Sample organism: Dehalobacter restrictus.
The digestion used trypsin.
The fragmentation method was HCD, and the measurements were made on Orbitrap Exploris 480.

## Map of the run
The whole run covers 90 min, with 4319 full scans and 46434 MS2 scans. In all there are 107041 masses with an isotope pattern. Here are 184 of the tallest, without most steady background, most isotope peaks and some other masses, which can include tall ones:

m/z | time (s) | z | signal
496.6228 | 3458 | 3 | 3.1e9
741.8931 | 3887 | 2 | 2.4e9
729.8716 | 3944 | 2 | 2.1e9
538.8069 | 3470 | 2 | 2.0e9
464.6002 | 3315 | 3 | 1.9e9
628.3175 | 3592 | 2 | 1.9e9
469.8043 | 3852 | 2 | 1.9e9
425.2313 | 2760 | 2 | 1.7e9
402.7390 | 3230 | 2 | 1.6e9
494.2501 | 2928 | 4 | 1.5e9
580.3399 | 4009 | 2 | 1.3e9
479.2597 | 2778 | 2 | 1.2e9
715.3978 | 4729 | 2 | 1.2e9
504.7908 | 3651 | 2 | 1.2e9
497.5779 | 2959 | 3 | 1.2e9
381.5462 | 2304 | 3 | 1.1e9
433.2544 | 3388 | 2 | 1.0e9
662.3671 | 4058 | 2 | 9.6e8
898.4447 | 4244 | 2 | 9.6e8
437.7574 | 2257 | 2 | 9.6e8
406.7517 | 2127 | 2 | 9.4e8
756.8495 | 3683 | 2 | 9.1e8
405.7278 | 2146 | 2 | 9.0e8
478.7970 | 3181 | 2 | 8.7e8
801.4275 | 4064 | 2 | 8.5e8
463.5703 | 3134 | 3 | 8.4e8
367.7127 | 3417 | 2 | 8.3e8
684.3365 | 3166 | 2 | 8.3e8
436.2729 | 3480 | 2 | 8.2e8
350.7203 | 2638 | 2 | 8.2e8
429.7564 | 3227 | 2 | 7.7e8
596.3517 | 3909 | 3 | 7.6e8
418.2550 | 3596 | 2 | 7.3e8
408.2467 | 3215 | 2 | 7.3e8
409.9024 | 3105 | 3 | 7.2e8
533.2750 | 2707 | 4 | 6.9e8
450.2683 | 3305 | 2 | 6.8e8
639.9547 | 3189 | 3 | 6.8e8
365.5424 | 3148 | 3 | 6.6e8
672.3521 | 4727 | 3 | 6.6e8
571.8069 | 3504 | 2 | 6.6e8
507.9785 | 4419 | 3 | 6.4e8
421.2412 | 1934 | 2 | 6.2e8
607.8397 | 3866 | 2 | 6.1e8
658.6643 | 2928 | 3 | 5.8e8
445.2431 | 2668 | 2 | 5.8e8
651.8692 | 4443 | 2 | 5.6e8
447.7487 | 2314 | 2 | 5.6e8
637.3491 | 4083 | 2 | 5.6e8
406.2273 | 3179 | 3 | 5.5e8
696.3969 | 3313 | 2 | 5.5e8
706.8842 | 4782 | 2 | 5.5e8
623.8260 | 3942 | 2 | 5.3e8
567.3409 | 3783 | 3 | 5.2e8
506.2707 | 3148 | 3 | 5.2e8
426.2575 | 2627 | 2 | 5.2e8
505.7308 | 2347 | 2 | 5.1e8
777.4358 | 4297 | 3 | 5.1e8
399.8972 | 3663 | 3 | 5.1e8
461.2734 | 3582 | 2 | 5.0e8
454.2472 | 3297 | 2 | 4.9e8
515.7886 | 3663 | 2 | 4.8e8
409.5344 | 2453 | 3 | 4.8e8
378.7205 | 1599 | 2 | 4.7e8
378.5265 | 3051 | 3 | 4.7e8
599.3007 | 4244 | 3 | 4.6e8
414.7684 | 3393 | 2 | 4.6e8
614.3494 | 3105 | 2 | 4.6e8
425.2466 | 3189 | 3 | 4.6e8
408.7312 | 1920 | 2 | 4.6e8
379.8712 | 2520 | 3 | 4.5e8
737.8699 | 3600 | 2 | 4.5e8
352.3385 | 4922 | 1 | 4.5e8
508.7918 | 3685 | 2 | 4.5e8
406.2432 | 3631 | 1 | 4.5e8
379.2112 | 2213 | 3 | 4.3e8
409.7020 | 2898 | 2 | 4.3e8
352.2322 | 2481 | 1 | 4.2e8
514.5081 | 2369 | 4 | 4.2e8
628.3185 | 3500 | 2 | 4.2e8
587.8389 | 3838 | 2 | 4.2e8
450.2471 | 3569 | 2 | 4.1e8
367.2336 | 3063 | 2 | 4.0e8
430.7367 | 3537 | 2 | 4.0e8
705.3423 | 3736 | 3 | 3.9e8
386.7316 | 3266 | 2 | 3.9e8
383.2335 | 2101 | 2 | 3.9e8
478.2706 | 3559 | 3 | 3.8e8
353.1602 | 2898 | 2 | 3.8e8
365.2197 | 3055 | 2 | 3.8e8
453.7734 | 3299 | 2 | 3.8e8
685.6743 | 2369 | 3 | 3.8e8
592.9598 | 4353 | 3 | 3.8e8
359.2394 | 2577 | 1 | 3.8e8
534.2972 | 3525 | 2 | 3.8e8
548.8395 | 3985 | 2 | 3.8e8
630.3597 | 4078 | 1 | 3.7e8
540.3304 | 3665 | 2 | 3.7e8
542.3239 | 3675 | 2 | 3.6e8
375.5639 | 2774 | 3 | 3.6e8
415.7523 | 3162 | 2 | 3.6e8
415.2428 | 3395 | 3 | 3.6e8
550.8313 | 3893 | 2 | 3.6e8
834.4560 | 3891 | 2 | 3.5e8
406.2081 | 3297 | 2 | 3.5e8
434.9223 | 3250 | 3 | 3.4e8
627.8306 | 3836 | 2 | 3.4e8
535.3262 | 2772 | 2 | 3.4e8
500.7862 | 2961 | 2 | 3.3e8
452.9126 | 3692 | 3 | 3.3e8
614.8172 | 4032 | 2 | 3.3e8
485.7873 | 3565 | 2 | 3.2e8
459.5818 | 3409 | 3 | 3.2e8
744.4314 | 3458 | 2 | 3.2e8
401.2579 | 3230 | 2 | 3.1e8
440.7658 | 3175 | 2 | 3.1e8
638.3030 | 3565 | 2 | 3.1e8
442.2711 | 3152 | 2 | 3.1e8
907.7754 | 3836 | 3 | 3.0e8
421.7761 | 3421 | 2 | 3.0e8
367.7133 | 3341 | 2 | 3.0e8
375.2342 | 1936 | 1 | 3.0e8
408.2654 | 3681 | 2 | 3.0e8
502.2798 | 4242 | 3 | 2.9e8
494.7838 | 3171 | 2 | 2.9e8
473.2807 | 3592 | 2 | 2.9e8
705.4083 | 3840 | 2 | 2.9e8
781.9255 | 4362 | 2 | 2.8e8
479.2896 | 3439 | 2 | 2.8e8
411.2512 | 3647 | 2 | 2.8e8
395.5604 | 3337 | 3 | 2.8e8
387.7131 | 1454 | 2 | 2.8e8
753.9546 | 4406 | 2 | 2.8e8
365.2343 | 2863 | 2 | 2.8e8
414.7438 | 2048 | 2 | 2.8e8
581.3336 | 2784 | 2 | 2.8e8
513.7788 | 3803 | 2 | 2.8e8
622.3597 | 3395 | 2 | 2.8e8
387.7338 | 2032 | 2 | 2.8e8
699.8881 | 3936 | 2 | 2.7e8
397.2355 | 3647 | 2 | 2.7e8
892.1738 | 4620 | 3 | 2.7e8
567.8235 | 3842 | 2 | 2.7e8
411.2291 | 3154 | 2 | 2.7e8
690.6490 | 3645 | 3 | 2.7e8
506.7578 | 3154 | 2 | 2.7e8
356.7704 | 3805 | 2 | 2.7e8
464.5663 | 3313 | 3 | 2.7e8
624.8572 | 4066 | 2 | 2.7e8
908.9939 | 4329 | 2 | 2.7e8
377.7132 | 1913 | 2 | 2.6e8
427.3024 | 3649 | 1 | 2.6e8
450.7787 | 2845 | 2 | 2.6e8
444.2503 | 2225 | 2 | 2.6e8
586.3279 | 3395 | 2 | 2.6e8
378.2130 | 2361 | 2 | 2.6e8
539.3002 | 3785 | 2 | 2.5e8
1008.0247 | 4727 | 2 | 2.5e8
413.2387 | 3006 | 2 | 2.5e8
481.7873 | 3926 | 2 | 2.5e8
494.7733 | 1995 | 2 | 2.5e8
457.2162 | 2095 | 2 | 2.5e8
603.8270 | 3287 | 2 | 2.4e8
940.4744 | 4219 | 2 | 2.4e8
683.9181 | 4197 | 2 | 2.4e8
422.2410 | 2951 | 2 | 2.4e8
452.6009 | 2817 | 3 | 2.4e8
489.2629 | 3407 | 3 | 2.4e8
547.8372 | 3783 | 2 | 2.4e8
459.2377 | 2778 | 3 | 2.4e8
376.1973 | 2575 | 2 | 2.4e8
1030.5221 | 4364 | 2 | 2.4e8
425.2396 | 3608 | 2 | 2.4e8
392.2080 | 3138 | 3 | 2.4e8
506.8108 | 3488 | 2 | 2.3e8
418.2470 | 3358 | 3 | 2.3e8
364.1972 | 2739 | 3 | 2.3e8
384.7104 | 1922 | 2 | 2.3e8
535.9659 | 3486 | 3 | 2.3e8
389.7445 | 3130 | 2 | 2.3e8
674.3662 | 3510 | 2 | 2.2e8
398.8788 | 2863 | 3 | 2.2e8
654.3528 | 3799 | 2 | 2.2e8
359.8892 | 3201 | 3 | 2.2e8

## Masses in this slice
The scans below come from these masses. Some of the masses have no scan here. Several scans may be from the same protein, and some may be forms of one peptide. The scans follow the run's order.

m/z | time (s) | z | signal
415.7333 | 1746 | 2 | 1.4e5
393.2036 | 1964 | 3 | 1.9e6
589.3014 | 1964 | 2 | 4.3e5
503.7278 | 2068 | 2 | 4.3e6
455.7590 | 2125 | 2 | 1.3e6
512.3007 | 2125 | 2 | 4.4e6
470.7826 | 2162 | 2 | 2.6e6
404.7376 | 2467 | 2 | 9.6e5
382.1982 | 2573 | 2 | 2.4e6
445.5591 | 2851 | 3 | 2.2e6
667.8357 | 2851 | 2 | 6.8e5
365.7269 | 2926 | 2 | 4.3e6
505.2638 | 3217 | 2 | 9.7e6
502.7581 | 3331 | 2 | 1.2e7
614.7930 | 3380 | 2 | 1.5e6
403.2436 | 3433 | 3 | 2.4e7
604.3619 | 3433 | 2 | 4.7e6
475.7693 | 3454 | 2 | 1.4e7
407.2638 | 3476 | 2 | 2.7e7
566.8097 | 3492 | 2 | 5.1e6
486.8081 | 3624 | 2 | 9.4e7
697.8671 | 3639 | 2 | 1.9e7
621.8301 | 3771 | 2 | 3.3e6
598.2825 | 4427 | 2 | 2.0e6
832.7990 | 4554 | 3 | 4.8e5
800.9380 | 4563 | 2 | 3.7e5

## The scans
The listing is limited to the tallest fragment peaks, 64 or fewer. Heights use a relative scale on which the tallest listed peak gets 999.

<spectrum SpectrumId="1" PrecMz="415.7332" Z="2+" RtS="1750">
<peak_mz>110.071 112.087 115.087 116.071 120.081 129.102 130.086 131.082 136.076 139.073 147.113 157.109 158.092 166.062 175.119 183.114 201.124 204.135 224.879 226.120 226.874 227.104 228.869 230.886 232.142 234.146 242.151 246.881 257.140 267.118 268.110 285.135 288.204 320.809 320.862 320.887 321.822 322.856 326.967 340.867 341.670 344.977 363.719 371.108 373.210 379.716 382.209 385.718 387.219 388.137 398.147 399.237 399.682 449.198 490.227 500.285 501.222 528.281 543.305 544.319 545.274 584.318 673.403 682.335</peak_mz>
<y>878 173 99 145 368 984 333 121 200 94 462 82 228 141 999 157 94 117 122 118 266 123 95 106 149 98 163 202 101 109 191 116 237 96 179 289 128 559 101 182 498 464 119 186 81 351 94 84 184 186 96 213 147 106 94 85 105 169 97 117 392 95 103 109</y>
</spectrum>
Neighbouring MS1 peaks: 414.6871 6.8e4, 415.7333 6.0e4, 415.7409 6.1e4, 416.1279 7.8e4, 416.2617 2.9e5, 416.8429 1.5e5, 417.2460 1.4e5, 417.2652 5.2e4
Candidates: unassigned

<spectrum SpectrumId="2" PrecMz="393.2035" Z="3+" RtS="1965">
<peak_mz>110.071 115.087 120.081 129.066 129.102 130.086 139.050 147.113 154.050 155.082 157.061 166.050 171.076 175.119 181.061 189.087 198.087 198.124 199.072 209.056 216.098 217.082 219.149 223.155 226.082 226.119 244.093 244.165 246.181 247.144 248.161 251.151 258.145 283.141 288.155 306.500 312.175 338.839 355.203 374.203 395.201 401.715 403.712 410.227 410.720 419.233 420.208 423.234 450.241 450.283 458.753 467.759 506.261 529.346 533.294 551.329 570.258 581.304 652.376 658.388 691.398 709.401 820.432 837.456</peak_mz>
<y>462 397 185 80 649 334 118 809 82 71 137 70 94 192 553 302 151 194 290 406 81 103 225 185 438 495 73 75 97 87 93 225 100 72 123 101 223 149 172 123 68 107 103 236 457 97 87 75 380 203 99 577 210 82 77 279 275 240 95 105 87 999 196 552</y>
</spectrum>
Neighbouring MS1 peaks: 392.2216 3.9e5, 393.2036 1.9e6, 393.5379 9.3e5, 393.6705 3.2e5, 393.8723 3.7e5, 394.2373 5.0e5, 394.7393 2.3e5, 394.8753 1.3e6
Candidates:
#1 ENPQGTTFRK (prob. 0.99)
From: Insulinase family protein (GQ588_05955, A0A857DJ78)
What each peak is: {"Imm-F": 120.081, "y1-H2O": 129.102, "y1-NH3": 130.086, "y1": 147.113, "internal-PQ-CO": 198.124, "a2": 216.098, "b2-H2O": 226.082, "internal-PQ": 226.119, "b2": 244.093, "internal-PQG": 283.141, "y8 3+": 312.175, "y6 2+": 355.203, "y7-H2O 2+": 410.227, "y7-NH3 2+": 410.720, "y7 2+": 419.233, "y3": 450.283, "y8-H2O 2+": 458.753, "y8 2+": 467.759, "y4": 551.329, "y5": 652.376, "y6": 709.401, "y7-NH3": 820.432, "y7": 837.456}

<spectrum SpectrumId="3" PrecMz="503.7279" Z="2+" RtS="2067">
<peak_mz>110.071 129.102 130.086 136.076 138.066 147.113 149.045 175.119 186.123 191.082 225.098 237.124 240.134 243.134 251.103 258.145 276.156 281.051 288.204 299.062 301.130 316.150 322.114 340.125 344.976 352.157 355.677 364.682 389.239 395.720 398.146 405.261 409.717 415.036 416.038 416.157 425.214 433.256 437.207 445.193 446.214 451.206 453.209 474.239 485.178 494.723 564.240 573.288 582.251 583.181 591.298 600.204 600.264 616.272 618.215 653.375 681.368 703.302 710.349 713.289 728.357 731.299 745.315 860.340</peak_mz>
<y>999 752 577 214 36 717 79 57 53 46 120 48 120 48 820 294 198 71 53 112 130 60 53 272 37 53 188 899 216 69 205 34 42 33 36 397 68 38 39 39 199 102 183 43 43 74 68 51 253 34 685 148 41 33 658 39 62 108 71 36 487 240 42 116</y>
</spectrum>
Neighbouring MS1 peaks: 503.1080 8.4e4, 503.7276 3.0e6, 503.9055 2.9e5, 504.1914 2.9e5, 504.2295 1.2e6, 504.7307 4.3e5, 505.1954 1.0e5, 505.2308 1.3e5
Candidates:
#1 DYHSDIEK (prob. 0.99)
From: Insulinase family protein (GQ588_05955, A0A857DJ78)
What each peak is: {"Imm-H": 110.071, "y1-H2O": 129.102, "y1-NH3": 130.086, "Imm-Y": 136.076, "y1": 147.113, "internal-HS": 225.098, "internal-IE": 243.134, "a2": 251.103, "y2-H2O": 258.145, "y2": 276.156, "internal-YH": 301.130, "internal-SDI": 316.150, "internal-HSD-H2O": 322.114, "internal-HSD": 340.125, "y6-H2O 2+": 355.677, "y6 2+": 364.682, "y3": 389.239, "b3-H2O": 398.146, "b3": 416.157, "y7-H2O 2+": 437.207, "internal-SDIE": 445.193, "y7 2+": 446.214, "internal-HSDI": 453.209, "b4-H2O": 485.178, "prec-H2O 2+": 494.723, "y5-H2O": 573.288, "y5": 591.298, "b5-H2O": 600.204, "b5": 618.215, "a6": 703.302, "y6-H2O": 710.349, "b6-H2O": 713.289, "y6": 728.357, "b6": 731.299, "b7": 860.340}

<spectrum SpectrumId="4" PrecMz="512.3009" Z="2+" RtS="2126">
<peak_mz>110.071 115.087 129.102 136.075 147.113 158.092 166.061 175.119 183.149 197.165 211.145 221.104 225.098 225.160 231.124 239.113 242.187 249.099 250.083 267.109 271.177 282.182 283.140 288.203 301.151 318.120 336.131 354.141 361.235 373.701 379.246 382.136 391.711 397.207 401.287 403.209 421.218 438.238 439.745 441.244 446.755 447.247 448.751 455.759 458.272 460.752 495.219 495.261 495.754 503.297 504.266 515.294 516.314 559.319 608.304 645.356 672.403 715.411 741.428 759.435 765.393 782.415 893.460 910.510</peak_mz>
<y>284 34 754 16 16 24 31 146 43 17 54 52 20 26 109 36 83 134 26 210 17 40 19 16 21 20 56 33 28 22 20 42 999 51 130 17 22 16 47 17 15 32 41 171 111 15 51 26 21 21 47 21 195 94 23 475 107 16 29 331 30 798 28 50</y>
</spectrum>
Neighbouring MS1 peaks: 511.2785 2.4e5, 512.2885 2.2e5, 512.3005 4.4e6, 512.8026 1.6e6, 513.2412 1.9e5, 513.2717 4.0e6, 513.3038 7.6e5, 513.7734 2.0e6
Candidates:
#1 IKHEDIIR (prob. 0.99)
From: Insulinase family protein (GQ588_05955, A0A857DJ78)
What each peak is: {"Imm-H": 110.071, "y1-NH3": 158.092, "y1": 175.119, "b2-NH3": 225.160, "internal-HE-CO": 239.113, "b2": 242.187, "internal-HE-H2O": 249.099, "internal-HE": 267.109, "y2-NH3": 271.177, "y2": 288.203, "b3-H2O": 361.235, "b3": 379.246, "internal-HED": 382.136, "y6 2+": 391.711, "y3": 401.287, "y7-H2O 2+": 446.755, "y7-NH3 2+": 447.247, "y7 2+": 455.759, "internal-HEDI": 495.219, "prec-H2O 2+": 503.297, "y4": 516.314, "y5": 645.356, "y6-NH3": 765.393, "y6": 782.415, "y7": 910.510}

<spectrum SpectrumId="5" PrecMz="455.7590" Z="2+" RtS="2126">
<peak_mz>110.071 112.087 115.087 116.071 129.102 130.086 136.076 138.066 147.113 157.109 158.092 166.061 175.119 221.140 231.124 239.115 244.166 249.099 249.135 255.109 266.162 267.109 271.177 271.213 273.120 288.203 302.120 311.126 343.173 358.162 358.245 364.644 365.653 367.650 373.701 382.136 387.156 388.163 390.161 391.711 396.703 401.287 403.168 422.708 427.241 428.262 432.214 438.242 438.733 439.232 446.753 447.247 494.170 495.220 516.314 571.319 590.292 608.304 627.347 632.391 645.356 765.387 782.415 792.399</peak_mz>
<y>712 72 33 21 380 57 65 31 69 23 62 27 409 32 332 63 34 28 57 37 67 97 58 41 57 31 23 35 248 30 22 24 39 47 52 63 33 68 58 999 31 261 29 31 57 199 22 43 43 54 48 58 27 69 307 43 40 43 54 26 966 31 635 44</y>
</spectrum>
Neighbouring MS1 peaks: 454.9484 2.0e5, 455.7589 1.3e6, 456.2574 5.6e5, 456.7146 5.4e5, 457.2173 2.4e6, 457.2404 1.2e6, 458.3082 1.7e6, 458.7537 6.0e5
Relative to scan 4, the neutral mass is about 113.08 Da lighter. The two peak together, so the shorter may have broken off the longer in the ion source. Recurring here: that scan's y1, y2, y3, y4, y5, y6 and y6 2+. Shifted by that mass: scan 4's b3 to 266.162 (b2 here).
Candidates:
#1 KHEDIIR (prob. 0.99)
From: Insulinase family protein (GQ588_05955, A0A857DJ78)
What each peak is: {"Imm-H": 110.071, "Imm-R-NH3": 112.087, "y1-H2O": 157.109, "y1-NH3": 158.092, "y1": 175.119, "internal-HE-CO": 239.115, "internal-HE-H2O": 249.099, "b2-NH3": 249.135, "b2": 266.162, "internal-HE": 267.109, "y2-NH3": 271.177, "y2": 288.203, "internal-EDI": 358.162, "internal-HED": 382.136, "y6 2+": 391.711, "y3": 401.287, "prec-H2O 2+": 446.753, "prec-NH3 2+": 447.247, "internal-HEDI": 495.220, "y4": 516.314, "y5-H2O": 627.347, "y5": 645.356, "y6-NH3": 765.387, "y6": 782.415}

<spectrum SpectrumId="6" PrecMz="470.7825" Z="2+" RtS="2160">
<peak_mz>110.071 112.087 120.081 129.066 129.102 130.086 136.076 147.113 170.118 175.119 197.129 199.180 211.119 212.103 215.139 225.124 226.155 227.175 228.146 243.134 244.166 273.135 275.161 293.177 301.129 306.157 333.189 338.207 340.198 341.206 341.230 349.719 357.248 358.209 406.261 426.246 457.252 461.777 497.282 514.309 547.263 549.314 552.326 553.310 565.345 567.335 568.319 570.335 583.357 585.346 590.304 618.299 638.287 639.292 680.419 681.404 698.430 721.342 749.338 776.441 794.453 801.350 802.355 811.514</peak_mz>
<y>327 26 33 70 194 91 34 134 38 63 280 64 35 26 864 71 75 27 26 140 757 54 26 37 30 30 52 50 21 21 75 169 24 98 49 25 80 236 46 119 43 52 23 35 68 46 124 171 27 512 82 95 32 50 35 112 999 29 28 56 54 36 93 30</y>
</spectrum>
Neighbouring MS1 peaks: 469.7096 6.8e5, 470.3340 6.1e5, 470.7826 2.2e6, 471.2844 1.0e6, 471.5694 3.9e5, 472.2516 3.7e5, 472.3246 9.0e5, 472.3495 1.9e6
Candidates:
#1 EILARPNK (prob. 0.99)
From: Aspartate carbamoyltransferase (pyrB, A0A857DL64)
What each peak is: {"Imm-R-NH3": 112.087, "y1-H2O": 129.102, "y1-NH3": 130.086, "y1": 147.113, "internal-IL-CO": 199.180, "internal-PN": 212.103, "a2": 215.139, "b2-H2O": 225.124, "internal-IL": 227.175, "internal-AR": 228.146, "b2": 243.134, "y5 2+": 293.177, "b3-H2O": 338.207, "y3-H2O": 340.198, "y6-NH3 2+": 341.206, "internal-LAR": 341.230, "y6 2+": 349.719, "y3": 358.209, "y7 2+": 406.261, "prec-H2O 2+": 461.777, "y4-NH3": 497.282, "y4": 514.309, "b5-H2O": 565.345, "y5-NH3": 568.319, "b5": 583.357, "y5": 585.346, "y6-NH3": 681.404, "y6": 698.430, "b7-H2O": 776.441, "b7": 794.453, "y7": 811.514}

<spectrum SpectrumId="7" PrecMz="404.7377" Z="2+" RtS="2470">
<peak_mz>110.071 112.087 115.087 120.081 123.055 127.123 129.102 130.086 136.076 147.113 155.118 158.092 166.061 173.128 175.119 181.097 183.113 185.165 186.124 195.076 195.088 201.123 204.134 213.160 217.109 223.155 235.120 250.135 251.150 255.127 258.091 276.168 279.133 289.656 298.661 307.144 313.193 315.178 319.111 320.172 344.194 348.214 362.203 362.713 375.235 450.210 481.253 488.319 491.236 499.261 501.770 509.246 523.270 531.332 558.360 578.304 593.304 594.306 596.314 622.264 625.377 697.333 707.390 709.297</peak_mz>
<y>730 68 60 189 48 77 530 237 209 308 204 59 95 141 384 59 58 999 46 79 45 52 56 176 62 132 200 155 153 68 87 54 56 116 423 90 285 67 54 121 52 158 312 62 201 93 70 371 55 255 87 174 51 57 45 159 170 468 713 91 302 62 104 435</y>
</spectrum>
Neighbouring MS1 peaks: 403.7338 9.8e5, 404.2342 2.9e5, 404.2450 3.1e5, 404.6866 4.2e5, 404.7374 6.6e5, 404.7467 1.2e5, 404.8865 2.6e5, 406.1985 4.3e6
Candidates:
#1 VLPHGTGK (prob. 0.98)
What each peak is: {"Imm-H": 110.071, "y1-H2O": 129.102, "y1-NH3": 130.086, "y1": 147.113, "a2": 185.165, "y2-H2O": 186.124, "internal-HG": 195.088, "y2": 204.134, "b2": 213.160, "internal-PH": 235.120, "y5 2+": 250.135, "y6-H2O 2+": 289.656, "y6 2+": 298.661, "y4-H2O": 344.194, "y4": 362.203, "internal-PHGTG": 450.210, "y5-H2O": 481.253, "y5": 499.261, "y6-H2O": 578.304, "y6": 596.314}

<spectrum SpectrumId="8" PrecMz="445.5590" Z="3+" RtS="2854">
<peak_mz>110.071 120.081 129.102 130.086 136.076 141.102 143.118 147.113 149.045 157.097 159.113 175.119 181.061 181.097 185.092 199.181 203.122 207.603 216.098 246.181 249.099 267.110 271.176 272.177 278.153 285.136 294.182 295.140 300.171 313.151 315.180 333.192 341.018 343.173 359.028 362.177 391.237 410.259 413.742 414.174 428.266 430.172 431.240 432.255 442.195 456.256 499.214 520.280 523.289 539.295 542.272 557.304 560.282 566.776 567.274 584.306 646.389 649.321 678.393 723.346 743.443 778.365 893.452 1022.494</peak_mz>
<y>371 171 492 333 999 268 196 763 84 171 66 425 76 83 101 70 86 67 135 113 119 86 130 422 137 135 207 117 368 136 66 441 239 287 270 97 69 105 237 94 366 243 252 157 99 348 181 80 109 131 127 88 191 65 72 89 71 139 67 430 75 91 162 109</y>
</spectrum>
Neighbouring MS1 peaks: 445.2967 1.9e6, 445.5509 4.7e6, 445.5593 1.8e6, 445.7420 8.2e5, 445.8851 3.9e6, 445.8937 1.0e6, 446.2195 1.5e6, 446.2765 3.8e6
Candidates:
#1 REGLTEEELMK (prob. 0.99)
From: Insulinase family protein (GQ588_05955, A0A857DJ78)
What each peak is: {"y1-H2O": 129.102, "y1-NH3": 130.086, "y1": 147.113, "y2": 278.153, "a3": 315.180, "b3": 343.173, "y3": 391.237, "b4": 456.256, "y4": 520.280, "b5-H2O": 539.295, "b5": 557.304, "y5": 649.321, "y6": 778.365}

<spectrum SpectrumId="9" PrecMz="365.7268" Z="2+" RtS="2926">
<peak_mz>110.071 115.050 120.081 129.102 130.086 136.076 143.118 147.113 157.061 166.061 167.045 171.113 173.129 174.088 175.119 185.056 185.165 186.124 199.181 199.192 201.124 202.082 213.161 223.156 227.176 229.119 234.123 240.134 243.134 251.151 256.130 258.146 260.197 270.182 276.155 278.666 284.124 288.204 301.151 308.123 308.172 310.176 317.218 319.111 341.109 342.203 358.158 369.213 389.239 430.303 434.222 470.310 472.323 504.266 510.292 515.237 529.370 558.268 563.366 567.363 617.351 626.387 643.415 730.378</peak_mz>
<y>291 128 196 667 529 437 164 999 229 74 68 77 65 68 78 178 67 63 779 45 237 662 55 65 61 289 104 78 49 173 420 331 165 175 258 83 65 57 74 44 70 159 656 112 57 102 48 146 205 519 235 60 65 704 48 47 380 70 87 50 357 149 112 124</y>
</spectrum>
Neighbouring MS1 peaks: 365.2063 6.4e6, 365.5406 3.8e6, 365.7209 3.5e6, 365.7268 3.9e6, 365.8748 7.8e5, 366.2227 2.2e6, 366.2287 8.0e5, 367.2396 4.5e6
Candidates:
#1 SNVLGLK (prob. 0.99)
From: Aspartate carbamoyltransferase (pyrB, A0A857DL64)
What each peak is: {"y1-H2O": 129.102, "y1-NH3": 130.086, "y1": 147.113, "a2": 174.088, "b2-NH3": 185.056, "b2": 202.082, "y2": 260.197, "internal-VLG": 270.182, "b3-NH3": 284.124, "b3": 301.151, "y3": 317.218, "y4": 430.303, "y5": 529.370, "y6-NH3": 626.387, "y6": 643.415}

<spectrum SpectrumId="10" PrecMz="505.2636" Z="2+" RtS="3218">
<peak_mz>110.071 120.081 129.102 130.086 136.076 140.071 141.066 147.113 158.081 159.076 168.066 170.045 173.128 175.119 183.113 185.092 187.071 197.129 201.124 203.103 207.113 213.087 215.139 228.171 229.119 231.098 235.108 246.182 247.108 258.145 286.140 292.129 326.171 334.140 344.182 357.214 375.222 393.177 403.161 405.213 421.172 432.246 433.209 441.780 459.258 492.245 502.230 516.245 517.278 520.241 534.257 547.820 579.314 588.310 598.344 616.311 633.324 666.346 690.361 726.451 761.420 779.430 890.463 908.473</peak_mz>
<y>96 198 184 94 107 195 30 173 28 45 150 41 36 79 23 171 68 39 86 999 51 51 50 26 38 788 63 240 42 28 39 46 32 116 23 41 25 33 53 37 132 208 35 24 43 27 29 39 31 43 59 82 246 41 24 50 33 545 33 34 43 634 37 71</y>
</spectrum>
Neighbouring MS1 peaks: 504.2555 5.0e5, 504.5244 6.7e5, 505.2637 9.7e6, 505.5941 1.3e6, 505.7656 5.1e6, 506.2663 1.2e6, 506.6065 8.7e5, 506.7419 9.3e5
Candidates:
#1 TELSFGEVK (prob. 0.99)
From: Insulinase family protein (GQ588_05955, A0A857DJ78)
What each peak is: {"Imm-F": 120.081, "y1-H2O": 129.102, "y1-NH3": 130.086, "y1": 147.113, "internal-GE-CO": 159.076, "internal-LS-CO": 173.128, "internal-LS-H2O": 183.113, "internal-GE": 187.071, "internal-LS": 201.124, "a2": 203.103, "internal-SF-CO": 207.113, "b2-H2O": 213.087, "y2-H2O": 228.171, "internal-EV": 229.119, "b2": 231.098, "internal-SF": 235.108, "y2": 246.182, "internal-GEV": 286.140, "internal-SFG": 292.129, "b3-H2O": 326.171, "internal-FGE": 334.140, "b3": 344.182, "y3-H2O": 357.214, "y3": 375.222, "internal-LSFG": 405.213, "internal-SFGE": 421.172, "y4": 432.246, "internal-FGEV": 433.209, "y5": 579.314, "y6": 666.346, "y7-H2O": 761.420, "y7": 779.430, "y8-H2O": 890.463, "y8": 908.473}

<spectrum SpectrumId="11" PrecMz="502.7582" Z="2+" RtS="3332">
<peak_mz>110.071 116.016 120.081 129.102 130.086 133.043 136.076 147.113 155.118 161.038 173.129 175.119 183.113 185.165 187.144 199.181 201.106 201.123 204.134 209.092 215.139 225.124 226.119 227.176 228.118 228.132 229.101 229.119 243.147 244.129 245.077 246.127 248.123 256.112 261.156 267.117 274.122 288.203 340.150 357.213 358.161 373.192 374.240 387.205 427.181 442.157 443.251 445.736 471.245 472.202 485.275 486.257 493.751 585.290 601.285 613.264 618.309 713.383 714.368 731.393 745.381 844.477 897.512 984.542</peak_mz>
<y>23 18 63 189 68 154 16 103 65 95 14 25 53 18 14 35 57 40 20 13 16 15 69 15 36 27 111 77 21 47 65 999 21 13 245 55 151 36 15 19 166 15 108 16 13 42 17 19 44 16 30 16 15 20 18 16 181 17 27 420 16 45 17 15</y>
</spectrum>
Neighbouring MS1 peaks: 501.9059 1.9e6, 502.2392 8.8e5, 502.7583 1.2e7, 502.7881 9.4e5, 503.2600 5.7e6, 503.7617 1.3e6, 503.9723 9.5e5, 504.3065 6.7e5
Candidates:
#1 C(cam)ILDELNK (prob. 0.99)
From: Insulinase family protein (GQ588_05955, A0A857DJ78)
What each peak is: {"y1-H2O": 129.102, "y1-NH3": 130.086, "a1": 133.043, "y1": 147.113, "internal-IL-CO": 199.181, "internal-LD-CO": 201.123, "internal-IL": 227.176, "internal-LN": 228.132, "internal-LD": 229.119, "y2-H2O": 243.147, "y2-NH3": 244.129, "internal-DE": 245.077, "a2": 246.127, "b2-H2O": 256.112, "y2": 261.156, "b2": 274.122, "internal-LDE-H2O": 340.150, "y3-NH3": 357.213, "internal-LDE": 358.161, "y3": 374.240, "b3": 387.205, "internal-ILDE": 471.245, "internal-DELN": 472.202, "y4-H2O": 485.275, "y4-NH3": 486.257, "prec-H2O 2+": 493.751, "y5-NH3": 601.285, "b5-H2O": 613.264, "y5": 618.309, "y6-H2O": 713.383, "y6-NH3": 714.368, "y6": 731.393, "y7": 844.477}

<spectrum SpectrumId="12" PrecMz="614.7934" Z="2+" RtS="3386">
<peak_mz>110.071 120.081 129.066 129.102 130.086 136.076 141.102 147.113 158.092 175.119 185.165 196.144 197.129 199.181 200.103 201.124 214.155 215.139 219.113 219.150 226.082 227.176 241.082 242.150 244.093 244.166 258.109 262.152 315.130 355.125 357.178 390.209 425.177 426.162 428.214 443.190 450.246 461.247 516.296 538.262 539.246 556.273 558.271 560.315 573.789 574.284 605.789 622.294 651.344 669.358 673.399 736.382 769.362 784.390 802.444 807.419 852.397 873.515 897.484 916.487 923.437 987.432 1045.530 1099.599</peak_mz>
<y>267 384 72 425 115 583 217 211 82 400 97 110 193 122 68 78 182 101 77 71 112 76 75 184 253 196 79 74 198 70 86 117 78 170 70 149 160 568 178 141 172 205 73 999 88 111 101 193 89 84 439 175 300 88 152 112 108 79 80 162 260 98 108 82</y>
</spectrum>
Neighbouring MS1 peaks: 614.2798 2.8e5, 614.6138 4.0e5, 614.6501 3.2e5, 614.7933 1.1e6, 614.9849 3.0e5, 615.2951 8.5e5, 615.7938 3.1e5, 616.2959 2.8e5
Candidates:
#1 QLAM(ox)FGDFQR (prob. 0.99)
From: Insulinase family protein (GQ588_05955, A0A857DJ78)
What each peak is: {"Imm-F": 120.081, "y1-NH3": 158.092, "y1": 175.119, "a2": 214.155, "b2": 242.150, "y3": 450.246, "prec-H2O 2+": 605.789, "y5": 622.294, "y6": 769.362, "y7-CH4SO": 852.397, "y8-CH4SO": 923.437, "y8": 987.432}

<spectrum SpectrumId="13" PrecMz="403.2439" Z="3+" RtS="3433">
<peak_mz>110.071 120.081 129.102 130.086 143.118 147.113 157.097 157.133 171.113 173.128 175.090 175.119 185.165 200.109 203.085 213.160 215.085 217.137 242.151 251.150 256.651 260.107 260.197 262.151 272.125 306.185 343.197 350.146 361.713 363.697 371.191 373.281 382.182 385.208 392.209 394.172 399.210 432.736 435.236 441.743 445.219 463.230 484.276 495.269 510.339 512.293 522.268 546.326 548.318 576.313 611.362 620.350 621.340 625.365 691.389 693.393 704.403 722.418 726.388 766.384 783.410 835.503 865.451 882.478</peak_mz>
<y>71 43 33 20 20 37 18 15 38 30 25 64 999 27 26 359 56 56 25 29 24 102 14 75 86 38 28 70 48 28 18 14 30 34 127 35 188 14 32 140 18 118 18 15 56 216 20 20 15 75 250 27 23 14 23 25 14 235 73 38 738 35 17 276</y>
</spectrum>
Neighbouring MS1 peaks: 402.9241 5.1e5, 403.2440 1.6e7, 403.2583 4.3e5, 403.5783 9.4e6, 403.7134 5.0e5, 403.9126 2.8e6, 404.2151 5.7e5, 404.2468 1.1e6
Candidates:
#1 IVIVGDVLHSR (prob. 0.99)
From: Aspartate carbamoyltransferase (pyrB, A0A857DL64)
What each peak is: {"Imm-H": 110.071, "internal-VG-CO": 129.102, "internal-VG": 157.097, "y1": 175.119, "a2": 185.165, "y3 2+": 200.109, "b2": 213.160, "internal-LH": 251.150, "y4 2+": 256.651, "y2": 262.151, "internal-VGD": 272.125, "y5 2+": 306.185, "y6 2+": 363.697, "internal-VGDV": 371.191, "y3-NH3": 382.182, "internal-IVGD": 385.208, "y7 2+": 392.209, "y3": 399.210, "y8-H2O 2+": 432.736, "y8 2+": 441.743, "y4-NH3": 495.269, "y4": 512.293, "y5": 611.362, "y6": 726.388, "y7-NH3": 766.384, "y7": 783.410, "y8-NH3": 865.451, "y8": 882.478}
Probably mixed in: IGAMIPDHLIK (3+), giving y1 147.113, b2 171.113, b3 242.151, y2 260.197, y3 373.281, y4 510.339, y5 625.365, y6 722.418, y7 835.503

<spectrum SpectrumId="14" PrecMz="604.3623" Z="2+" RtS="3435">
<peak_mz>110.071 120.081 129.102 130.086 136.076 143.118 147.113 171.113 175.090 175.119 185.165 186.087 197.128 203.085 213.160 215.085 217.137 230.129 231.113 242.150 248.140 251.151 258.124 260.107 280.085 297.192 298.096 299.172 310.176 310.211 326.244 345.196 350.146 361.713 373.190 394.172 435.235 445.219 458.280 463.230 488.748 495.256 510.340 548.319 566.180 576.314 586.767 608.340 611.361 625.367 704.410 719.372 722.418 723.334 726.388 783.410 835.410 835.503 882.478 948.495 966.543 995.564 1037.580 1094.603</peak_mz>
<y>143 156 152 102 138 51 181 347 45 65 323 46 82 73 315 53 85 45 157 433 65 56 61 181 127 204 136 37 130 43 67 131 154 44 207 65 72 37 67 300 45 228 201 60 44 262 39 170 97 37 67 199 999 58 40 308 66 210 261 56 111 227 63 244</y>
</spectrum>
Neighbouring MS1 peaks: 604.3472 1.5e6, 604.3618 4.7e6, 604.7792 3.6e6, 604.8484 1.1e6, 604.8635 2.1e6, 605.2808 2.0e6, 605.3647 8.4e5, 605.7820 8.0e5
The same neutral mass as scan 13, in a different charge state and at about the same time. Recurring here: that scan's b2, y1, y5, y6, y7 and y8.
Candidates:
#1 IVIVGDVLHSR (prob. 0.99)
From: Aspartate carbamoyltransferase (pyrB, A0A857DL64)
What each peak is: {"Imm-H": 110.071, "y1": 175.119, "a2": 185.165, "b2": 213.160, "b3": 326.244, "y5": 611.361, "y6": 726.388, "y7": 783.410, "y8": 882.478, "y9": 995.564}
Probably mixed in: IGAMIPDHLIK (2+), giving y1 147.113, b2 171.113, b3 242.150, b4 373.190, y4 510.340, y5 625.367, y6 722.418, b8 835.410, y7 835.503, b9 948.495, y8 966.543, y9 1037.580, y10 1094.603

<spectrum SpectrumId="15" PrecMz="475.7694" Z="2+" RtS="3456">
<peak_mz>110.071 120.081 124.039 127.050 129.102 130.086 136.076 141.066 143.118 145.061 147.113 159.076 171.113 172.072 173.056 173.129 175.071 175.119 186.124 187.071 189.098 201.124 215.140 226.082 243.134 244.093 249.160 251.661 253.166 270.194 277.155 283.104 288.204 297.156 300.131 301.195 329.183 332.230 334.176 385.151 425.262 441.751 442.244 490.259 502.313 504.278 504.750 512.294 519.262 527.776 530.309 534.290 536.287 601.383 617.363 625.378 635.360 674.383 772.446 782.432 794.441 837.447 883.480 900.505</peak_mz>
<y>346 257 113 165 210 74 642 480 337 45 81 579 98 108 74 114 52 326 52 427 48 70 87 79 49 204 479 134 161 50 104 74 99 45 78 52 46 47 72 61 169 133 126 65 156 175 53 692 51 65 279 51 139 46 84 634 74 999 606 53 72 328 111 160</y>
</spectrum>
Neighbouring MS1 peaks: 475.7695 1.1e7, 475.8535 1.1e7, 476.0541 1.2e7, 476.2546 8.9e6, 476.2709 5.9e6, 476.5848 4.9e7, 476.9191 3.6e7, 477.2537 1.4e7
Candidates:
#1 LYGLSLER (prob. 0.99)
From: Aspartate carbamoyltransferase (pyrB, A0A857DL64)
What each peak is: {"Imm-Y": 136.076, "y1": 175.119, "a2": 249.160, "b2": 277.155, "y6-NH3 2+": 329.183, "b3": 334.176, "y4": 504.278, "b5": 534.290, "y5": 617.363, "y6": 674.383, "y7": 837.447}
Probably mixed in: GEGLGNQFLSHIR (3+), giving b2 187.071, b3 244.093, y2 288.204, y3 425.262, y4 512.294, y5 625.378, y6 772.446, y7 900.505

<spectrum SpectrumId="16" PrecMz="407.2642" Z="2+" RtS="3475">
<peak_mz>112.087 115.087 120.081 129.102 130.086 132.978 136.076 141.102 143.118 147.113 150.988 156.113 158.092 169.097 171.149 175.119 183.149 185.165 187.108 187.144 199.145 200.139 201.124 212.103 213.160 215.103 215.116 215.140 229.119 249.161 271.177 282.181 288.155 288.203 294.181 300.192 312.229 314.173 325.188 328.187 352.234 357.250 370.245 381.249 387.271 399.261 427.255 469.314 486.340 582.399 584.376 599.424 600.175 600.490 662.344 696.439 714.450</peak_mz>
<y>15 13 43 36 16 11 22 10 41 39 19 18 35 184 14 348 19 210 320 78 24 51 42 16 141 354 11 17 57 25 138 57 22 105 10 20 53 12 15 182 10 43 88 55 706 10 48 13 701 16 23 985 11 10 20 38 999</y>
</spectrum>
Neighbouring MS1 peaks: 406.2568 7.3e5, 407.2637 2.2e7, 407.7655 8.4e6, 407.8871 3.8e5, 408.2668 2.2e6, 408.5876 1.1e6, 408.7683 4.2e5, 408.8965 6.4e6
Candidates:
#1 VDLVVIR (prob. 0.99)
From: Aspartate carbamoyltransferase (pyrB, A0A857DL64)
What each peak is: {"Imm-R-NH3": 112.087, "y1-NH3": 158.092, "internal-VV-CO": 171.149, "y1": 175.119, "internal-LV-CO": 185.165, "a2": 187.108, "internal-VV": 199.145, "internal-DL-CO": 201.124, "internal-LV": 213.160, "b2": 215.103, "internal-DL": 229.119, "y2-NH3": 271.177, "y2": 288.203, "a3": 300.192, "internal-LVV": 312.229, "b3": 328.187, "y3-NH3": 370.245, "y3": 387.271, "a4": 399.261, "b4": 427.255, "y4-NH3": 469.314, "y4": 486.340, "y5-NH3": 582.399, "y5": 599.424, "y6-H2O": 696.439, "y6": 714.450}

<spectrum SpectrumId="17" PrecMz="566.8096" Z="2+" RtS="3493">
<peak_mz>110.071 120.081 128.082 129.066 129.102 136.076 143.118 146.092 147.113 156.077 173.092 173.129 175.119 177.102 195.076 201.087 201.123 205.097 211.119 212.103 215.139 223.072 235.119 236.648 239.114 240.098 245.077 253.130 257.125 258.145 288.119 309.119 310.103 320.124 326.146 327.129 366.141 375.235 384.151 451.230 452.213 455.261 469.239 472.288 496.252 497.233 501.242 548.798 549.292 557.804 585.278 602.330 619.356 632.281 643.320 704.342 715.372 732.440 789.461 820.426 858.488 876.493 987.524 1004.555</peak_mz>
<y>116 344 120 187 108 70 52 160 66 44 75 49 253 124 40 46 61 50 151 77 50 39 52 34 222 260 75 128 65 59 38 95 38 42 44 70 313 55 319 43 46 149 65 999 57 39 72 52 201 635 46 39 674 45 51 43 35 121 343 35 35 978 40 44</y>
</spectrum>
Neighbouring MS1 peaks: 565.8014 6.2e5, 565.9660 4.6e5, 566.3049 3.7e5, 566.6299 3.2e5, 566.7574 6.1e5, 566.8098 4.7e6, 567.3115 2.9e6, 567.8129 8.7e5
Candidates:
#1 QQSGLFPSIR (prob. 0.99)
From: Aspartate carbamoyltransferase (pyrB, A0A857DL64)
What each peak is: {"Imm-F": 120.081, "internal-SI-CO": 173.129, "y1": 175.119, "internal-SI": 201.123, "b2-H2O": 239.114, "b2-NH3": 240.098, "b2": 257.125, "internal-SGL": 258.145, "b3-H2O": 326.146, "b3-NH3": 327.129, "y3": 375.235, "b4-NH3": 384.151, "y4-NH3": 455.261, "y4": 472.288, "b5-H2O": 496.252, "b5-NH3": 497.233, "prec-H2O 2+": 557.804, "y5-NH3": 602.330, "y5": 619.356, "b6-H2O": 643.320, "y6": 732.440, "y7": 789.461, "y8-H2O": 858.488, "y8": 876.493, "y9-NH3": 987.524, "y9": 1004.555}

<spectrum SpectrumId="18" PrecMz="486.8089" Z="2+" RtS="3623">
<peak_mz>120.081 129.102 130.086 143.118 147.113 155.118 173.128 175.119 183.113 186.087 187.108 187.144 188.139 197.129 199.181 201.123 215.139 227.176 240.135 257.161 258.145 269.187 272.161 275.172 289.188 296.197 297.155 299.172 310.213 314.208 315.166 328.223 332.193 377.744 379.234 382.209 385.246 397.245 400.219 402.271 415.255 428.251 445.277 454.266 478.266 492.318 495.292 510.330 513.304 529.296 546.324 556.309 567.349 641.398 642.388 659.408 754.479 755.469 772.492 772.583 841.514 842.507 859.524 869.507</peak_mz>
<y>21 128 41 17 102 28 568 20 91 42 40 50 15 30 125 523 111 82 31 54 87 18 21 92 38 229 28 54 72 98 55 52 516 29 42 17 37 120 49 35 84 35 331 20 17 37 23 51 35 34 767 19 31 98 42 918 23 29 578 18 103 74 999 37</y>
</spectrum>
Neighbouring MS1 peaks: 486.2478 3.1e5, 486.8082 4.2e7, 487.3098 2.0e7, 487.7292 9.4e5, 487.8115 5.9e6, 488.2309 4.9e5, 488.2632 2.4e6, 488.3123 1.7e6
Candidates:
#1 ISILTLGQK (prob. 0.99)
From: Insulinase family protein (GQ588_05955, A0A857DJ78)
What each peak is: {"y1-H2O": 129.102, "y1-NH3": 130.086, "y1": 147.113, "a2": 173.128, "b2-H2O": 183.113, "internal-GQ": 186.087, "internal-LT-CO": 187.144, "internal-LT-H2O": 197.129, "internal-IL-CO": 199.181, "b2": 201.123, "internal-LT": 215.139, "internal-IL": 227.176, "y2-H2O": 257.161, "y2-NH3": 258.145, "internal-TLG": 272.161, "y2": 275.172, "b3-H2O": 296.197, "internal-LGQ": 299.172, "internal-ILT-H2O": 310.213, "b3": 314.208, "y3-NH3": 315.166, "internal-ILT": 328.223, "y3": 332.193, "y7-H2O 2+": 377.744, "internal-LTLG": 385.246, "internal-TLGQ": 400.219, "internal-SILT": 415.255, "y4-NH3": 428.251, "y4": 445.277, "b5-H2O": 510.330, "y5-NH3": 529.296, "y5": 546.324, "y6-H2O": 641.398, "y6-NH3": 642.388, "y6": 659.408, "y7-H2O": 754.479, "y7-NH3": 755.469, "y7": 772.492, "y8-H2O": 841.514, "y8": 859.524}

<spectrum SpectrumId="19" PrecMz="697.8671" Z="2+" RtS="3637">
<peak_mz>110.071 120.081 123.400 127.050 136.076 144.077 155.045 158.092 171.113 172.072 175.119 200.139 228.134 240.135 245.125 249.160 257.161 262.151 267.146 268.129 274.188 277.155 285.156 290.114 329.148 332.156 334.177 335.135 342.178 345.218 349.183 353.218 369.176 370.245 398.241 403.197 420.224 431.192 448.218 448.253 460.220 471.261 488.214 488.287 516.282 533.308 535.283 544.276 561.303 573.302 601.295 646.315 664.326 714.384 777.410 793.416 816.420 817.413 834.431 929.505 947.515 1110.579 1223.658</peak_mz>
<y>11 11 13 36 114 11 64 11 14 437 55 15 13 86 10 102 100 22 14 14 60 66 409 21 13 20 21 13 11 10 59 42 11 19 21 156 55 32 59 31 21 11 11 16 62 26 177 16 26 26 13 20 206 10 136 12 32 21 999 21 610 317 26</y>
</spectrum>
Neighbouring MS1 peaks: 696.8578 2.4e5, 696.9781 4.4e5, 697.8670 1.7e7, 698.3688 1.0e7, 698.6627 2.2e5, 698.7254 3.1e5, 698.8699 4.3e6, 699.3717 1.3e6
Candidates:
#1 GNLYLGLESVSSR (prob. 0.99)
From: Insulinase family protein (GQ588_05955, A0A857DJ78)
What each peak is: {"Imm-Y": 136.076, "a2": 144.077, "b2-NH3": 155.045, "y1-NH3": 158.092, "internal-LG": 171.113, "b2": 172.072, "y1": 175.119, "internal-NL-CO": 200.139, "internal-NL": 228.134, "y2-NH3": 245.125, "internal-LY-CO": 249.160, "a3": 257.161, "y2": 262.151, "b3-H2O": 267.146, "b3-NH3": 268.129, "internal-LY": 277.155, "b3": 285.156, "y3-NH3": 332.156, "internal-YLG": 334.177, "y3": 349.183, "a4": 420.224, "b4-NH3": 431.192, "b4": 448.218, "y4": 448.253, "a5": 533.308, "y5": 535.283, "b5-NH3": 544.276, "b5": 561.303, "b6-NH3": 601.295, "y6-H2O": 646.315, "y6": 664.326, "b7-NH3": 714.384, "y7": 777.410, "y8-H2O": 816.420, "y8": 834.431, "y9-H2O": 929.505, "y9": 947.515, "y10": 1110.579, "y11": 1223.658}

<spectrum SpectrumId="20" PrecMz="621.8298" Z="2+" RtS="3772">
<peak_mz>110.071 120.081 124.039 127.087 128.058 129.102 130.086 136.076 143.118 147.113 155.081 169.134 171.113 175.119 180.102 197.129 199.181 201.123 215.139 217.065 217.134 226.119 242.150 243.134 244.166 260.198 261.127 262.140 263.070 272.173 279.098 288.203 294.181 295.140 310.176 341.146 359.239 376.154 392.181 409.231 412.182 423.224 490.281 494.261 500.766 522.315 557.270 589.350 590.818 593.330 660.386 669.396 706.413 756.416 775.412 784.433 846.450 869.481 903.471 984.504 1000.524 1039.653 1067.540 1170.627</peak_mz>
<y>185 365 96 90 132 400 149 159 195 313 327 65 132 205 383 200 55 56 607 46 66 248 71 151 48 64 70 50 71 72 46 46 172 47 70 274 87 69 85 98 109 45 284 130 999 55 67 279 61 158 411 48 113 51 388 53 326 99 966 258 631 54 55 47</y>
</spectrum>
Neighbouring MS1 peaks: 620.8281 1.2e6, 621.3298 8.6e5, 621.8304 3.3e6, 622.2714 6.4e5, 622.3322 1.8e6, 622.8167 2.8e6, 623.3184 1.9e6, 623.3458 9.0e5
Candidates:
#1 ELPGADAVMALR (prob. 0.99)
From: Aspartate carbamoyltransferase (pyrB, A0A857DL64)
What each peak is: {"internal-PG-CO": 127.087, "internal-AV-CO": 143.118, "internal-PG": 155.081, "internal-AV": 171.113, "y1": 175.119, "a2": 215.139, "internal-PGA": 226.119, "b2": 243.134, "y2": 288.203, "internal-PGAD": 341.146, "y3": 359.239, "internal-PGADA": 412.182, "y4": 490.281, "y10 2+": 500.766, "y5": 589.350, "y6": 660.386, "y7": 775.412, "y8": 846.450, "y9": 903.471, "y10": 1000.524}
Probably mixed in: LM(ox)DYIVAEFK (2+), giving y1 147.113, b2 261.127, y2 294.181, b3 376.154, y3 423.224, y4 494.261, y5 593.330, y6 706.413, y7 869.481, y8 984.504

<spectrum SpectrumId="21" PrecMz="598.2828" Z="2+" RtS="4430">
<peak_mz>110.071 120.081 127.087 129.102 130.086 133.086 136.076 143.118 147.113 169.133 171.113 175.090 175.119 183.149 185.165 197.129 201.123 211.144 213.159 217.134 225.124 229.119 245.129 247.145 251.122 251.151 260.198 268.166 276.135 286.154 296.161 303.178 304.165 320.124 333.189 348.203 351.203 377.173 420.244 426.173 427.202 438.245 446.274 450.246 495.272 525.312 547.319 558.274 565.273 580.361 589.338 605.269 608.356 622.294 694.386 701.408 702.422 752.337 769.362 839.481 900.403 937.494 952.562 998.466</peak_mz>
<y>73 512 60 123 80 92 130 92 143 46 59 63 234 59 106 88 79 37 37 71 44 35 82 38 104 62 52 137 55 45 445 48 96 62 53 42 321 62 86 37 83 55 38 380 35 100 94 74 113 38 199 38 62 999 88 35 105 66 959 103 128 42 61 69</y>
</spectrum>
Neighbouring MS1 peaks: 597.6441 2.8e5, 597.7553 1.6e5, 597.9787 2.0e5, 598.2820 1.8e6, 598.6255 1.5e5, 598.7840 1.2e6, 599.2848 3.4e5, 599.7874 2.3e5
Compared with scan 12, this peptide measures about 33.02 Da lighter. Shared peaks include scan 12's y1, y3, y5 and y6.
Candidates:
#1 (pyro)-QLAMFGDFQR (prob. 0.99)
From: Insulinase family protein (GQ588_05955, A0A857DJ78)
What each peak is: {"Imm-F": 120.081, "y1": 175.119, "a2": 197.129, "b2": 225.124, "a3": 268.166, "internal-FQ": 276.135, "y2-NH3": 286.154, "b3": 296.161, "y2": 303.178, "internal-FGD": 320.124, "b4": 427.202, "y3": 450.246, "y4": 565.273, "y5-NH3": 605.269, "y5": 622.294, "y6-NH3": 752.337, "y6": 769.362, "y7": 900.403}

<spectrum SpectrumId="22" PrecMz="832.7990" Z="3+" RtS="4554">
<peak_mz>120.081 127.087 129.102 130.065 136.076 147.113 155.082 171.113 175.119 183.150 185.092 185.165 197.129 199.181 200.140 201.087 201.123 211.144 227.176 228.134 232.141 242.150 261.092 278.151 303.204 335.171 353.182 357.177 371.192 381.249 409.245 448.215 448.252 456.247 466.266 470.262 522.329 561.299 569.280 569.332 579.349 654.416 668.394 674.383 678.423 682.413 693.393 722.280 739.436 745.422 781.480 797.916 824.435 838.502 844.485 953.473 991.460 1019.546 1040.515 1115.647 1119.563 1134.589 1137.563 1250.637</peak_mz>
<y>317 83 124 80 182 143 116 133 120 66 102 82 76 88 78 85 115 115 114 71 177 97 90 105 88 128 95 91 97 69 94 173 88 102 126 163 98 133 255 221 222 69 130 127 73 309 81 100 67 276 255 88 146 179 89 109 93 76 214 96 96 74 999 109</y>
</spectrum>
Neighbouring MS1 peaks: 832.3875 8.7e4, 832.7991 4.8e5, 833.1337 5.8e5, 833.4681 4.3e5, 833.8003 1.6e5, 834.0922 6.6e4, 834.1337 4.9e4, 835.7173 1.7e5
Candidates:
#1 LGAEVVLVGPPTLLPSEMNYLGVK (prob. 0.98)
From: Aspartate carbamoyltransferase (pyrB, A0A857DL64)
What each peak is: {"internal-GP-CO": 127.087, "y1-H2O": 129.102, "Imm-Y": 136.076, "y1": 147.113, "internal-GP": 155.082, "b2": 171.113, "internal-LP-CO": 183.150, "internal-PS": 185.092, "internal-LL-CO": 199.181, "internal-AE": 201.087, "internal-LP": 211.144, "internal-LL": 227.176, "b3": 242.150, "internal-EM": 261.092, "y3": 303.204, "b4-H2O": 353.182, "internal-GAEV": 357.177, "b4": 371.192, "internal-PPTL": 409.245, "b5": 470.262, "internal-PPTLL": 522.329, "y10 2+": 569.280, "b6": 569.332, "y5": 579.349, "a7": 654.416, "b7": 682.413, "y6": 693.393, "internal-PSEMNY": 722.280, "b8": 781.480, "y7": 824.435, "b9": 838.502, "y8": 953.473, "y9": 1040.515, "b12-H2O": 1115.647, "y10-H2O": 1119.563, "y10": 1137.563, "y11": 1250.637}

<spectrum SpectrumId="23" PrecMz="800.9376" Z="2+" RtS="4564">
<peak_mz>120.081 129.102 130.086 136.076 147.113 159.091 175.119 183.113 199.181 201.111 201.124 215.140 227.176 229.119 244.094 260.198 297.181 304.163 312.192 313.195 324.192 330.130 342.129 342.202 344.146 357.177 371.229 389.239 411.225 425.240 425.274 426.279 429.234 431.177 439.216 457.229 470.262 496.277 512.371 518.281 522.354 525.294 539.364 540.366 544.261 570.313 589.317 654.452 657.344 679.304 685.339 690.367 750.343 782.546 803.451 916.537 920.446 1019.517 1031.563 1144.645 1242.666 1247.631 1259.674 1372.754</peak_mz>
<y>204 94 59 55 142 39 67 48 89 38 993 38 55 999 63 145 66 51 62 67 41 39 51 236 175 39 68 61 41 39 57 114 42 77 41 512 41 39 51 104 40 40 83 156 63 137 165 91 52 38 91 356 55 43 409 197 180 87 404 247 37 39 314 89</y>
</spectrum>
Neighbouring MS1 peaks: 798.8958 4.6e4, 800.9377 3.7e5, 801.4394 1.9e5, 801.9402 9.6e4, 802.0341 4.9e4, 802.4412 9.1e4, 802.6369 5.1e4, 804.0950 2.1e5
Candidates:
#1 DLLDLDILTAEEIK (prob. 0.99)
From: Aspartate carbamoyltransferase (pyrB, A0A857DL64)
What each peak is: {"y1-H2O": 129.102, "y1-NH3": 130.086, "y1": 147.113, "internal-LL-CO": 199.181, "a2": 201.124, "internal-LT": 215.140, "internal-LL": 227.176, "b2": 229.119, "y2": 260.198, "b3-H2O": 324.192, "internal-AEE": 330.130, "b3": 342.202, "internal-DLD": 344.146, "y3-H2O": 371.229, "y3": 389.239, "a4": 429.234, "internal-TAEE": 431.177, "b4-H2O": 439.216, "b4": 457.229, "y4": 518.281, "b5": 570.313, "y5": 589.317, "a6": 657.344, "b6": 685.339, "y6": 690.367, "y7": 803.451, "y8": 916.537, "y9": 1031.563, "y10": 1144.645, "y11": 1259.674, "y12": 1372.754}

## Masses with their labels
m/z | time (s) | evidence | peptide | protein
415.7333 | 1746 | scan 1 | unknown | -
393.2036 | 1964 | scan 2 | ENPQGTTFRK | Insulinase family protein (A0A857DJ78)
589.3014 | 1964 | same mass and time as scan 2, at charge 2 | ENPQGTTFRK | Insulinase family protein (A0A857DJ78)
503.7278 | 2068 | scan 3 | DYHSDIEK | Insulinase family protein (A0A857DJ78)
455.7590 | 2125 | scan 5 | KHEDIIR | Insulinase family protein (A0A857DJ78)
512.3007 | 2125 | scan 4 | IKHEDIIR | Insulinase family protein (A0A857DJ78)
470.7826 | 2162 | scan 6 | EILARPNK | pyrB
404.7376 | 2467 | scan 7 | VLPHGTGK | -
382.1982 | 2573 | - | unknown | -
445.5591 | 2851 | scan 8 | REGLTEEELMK | Insulinase family protein (A0A857DJ78)
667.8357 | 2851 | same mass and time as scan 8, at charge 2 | REGLTEEELMK | Insulinase family protein (A0A857DJ78)
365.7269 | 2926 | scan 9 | SNVLGLK | pyrB
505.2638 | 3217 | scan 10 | TELSFGEVK | Insulinase family protein (A0A857DJ78)
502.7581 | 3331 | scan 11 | C(cam)ILDELNK | Insulinase family protein (A0A857DJ78)
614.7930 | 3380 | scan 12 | QLAM(ox)FGDFQR | Insulinase family protein (A0A857DJ78)
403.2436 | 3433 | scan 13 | IVIVGDVLHSR | pyrB
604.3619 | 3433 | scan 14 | IVIVGDVLHSR | pyrB
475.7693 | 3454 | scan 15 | LYGLSLER | pyrB
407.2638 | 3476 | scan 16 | VDLVVIR | pyrB
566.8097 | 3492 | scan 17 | QQSGLFPSIR | pyrB
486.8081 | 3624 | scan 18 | ISILTLGQK | Insulinase family protein (A0A857DJ78)
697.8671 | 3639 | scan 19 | GNLYLGLESVSSR | Insulinase family protein (A0A857DJ78)
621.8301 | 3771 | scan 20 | ELPGADAVMALR | pyrB
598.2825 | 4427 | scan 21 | (pyro)-QLAMFGDFQR | Insulinase family protein (A0A857DJ78)
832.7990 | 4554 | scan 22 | LGAEVVLVGPPTLLPSEMNYLGVK | pyrB
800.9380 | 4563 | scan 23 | DLLDLDILTAEEIK | pyrB

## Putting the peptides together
- Scans 2, 3, 4, 5, 8, 10, 11, 12, 18, 19 and 21: 10 peptides of Insulinase family protein (GQ588_05955, A0A857DJ78). These scans cover residues 192-209, 217-226, 313-320, 323-333, 340-352, 359-367 and 397-413 of its 420 residues.
- Scans 6, 9, 13, 14, 15, 16, 17, 20, 22 and 23: 9 peptides of Aspartate carbamoyltransferase (pyrB, A0A857DL64). These scans cover residues 7-20, 31-38, 102-108, 159-169, 173-179, 181-204, 212-223, 229-238 and 243-250 of its 311 residues.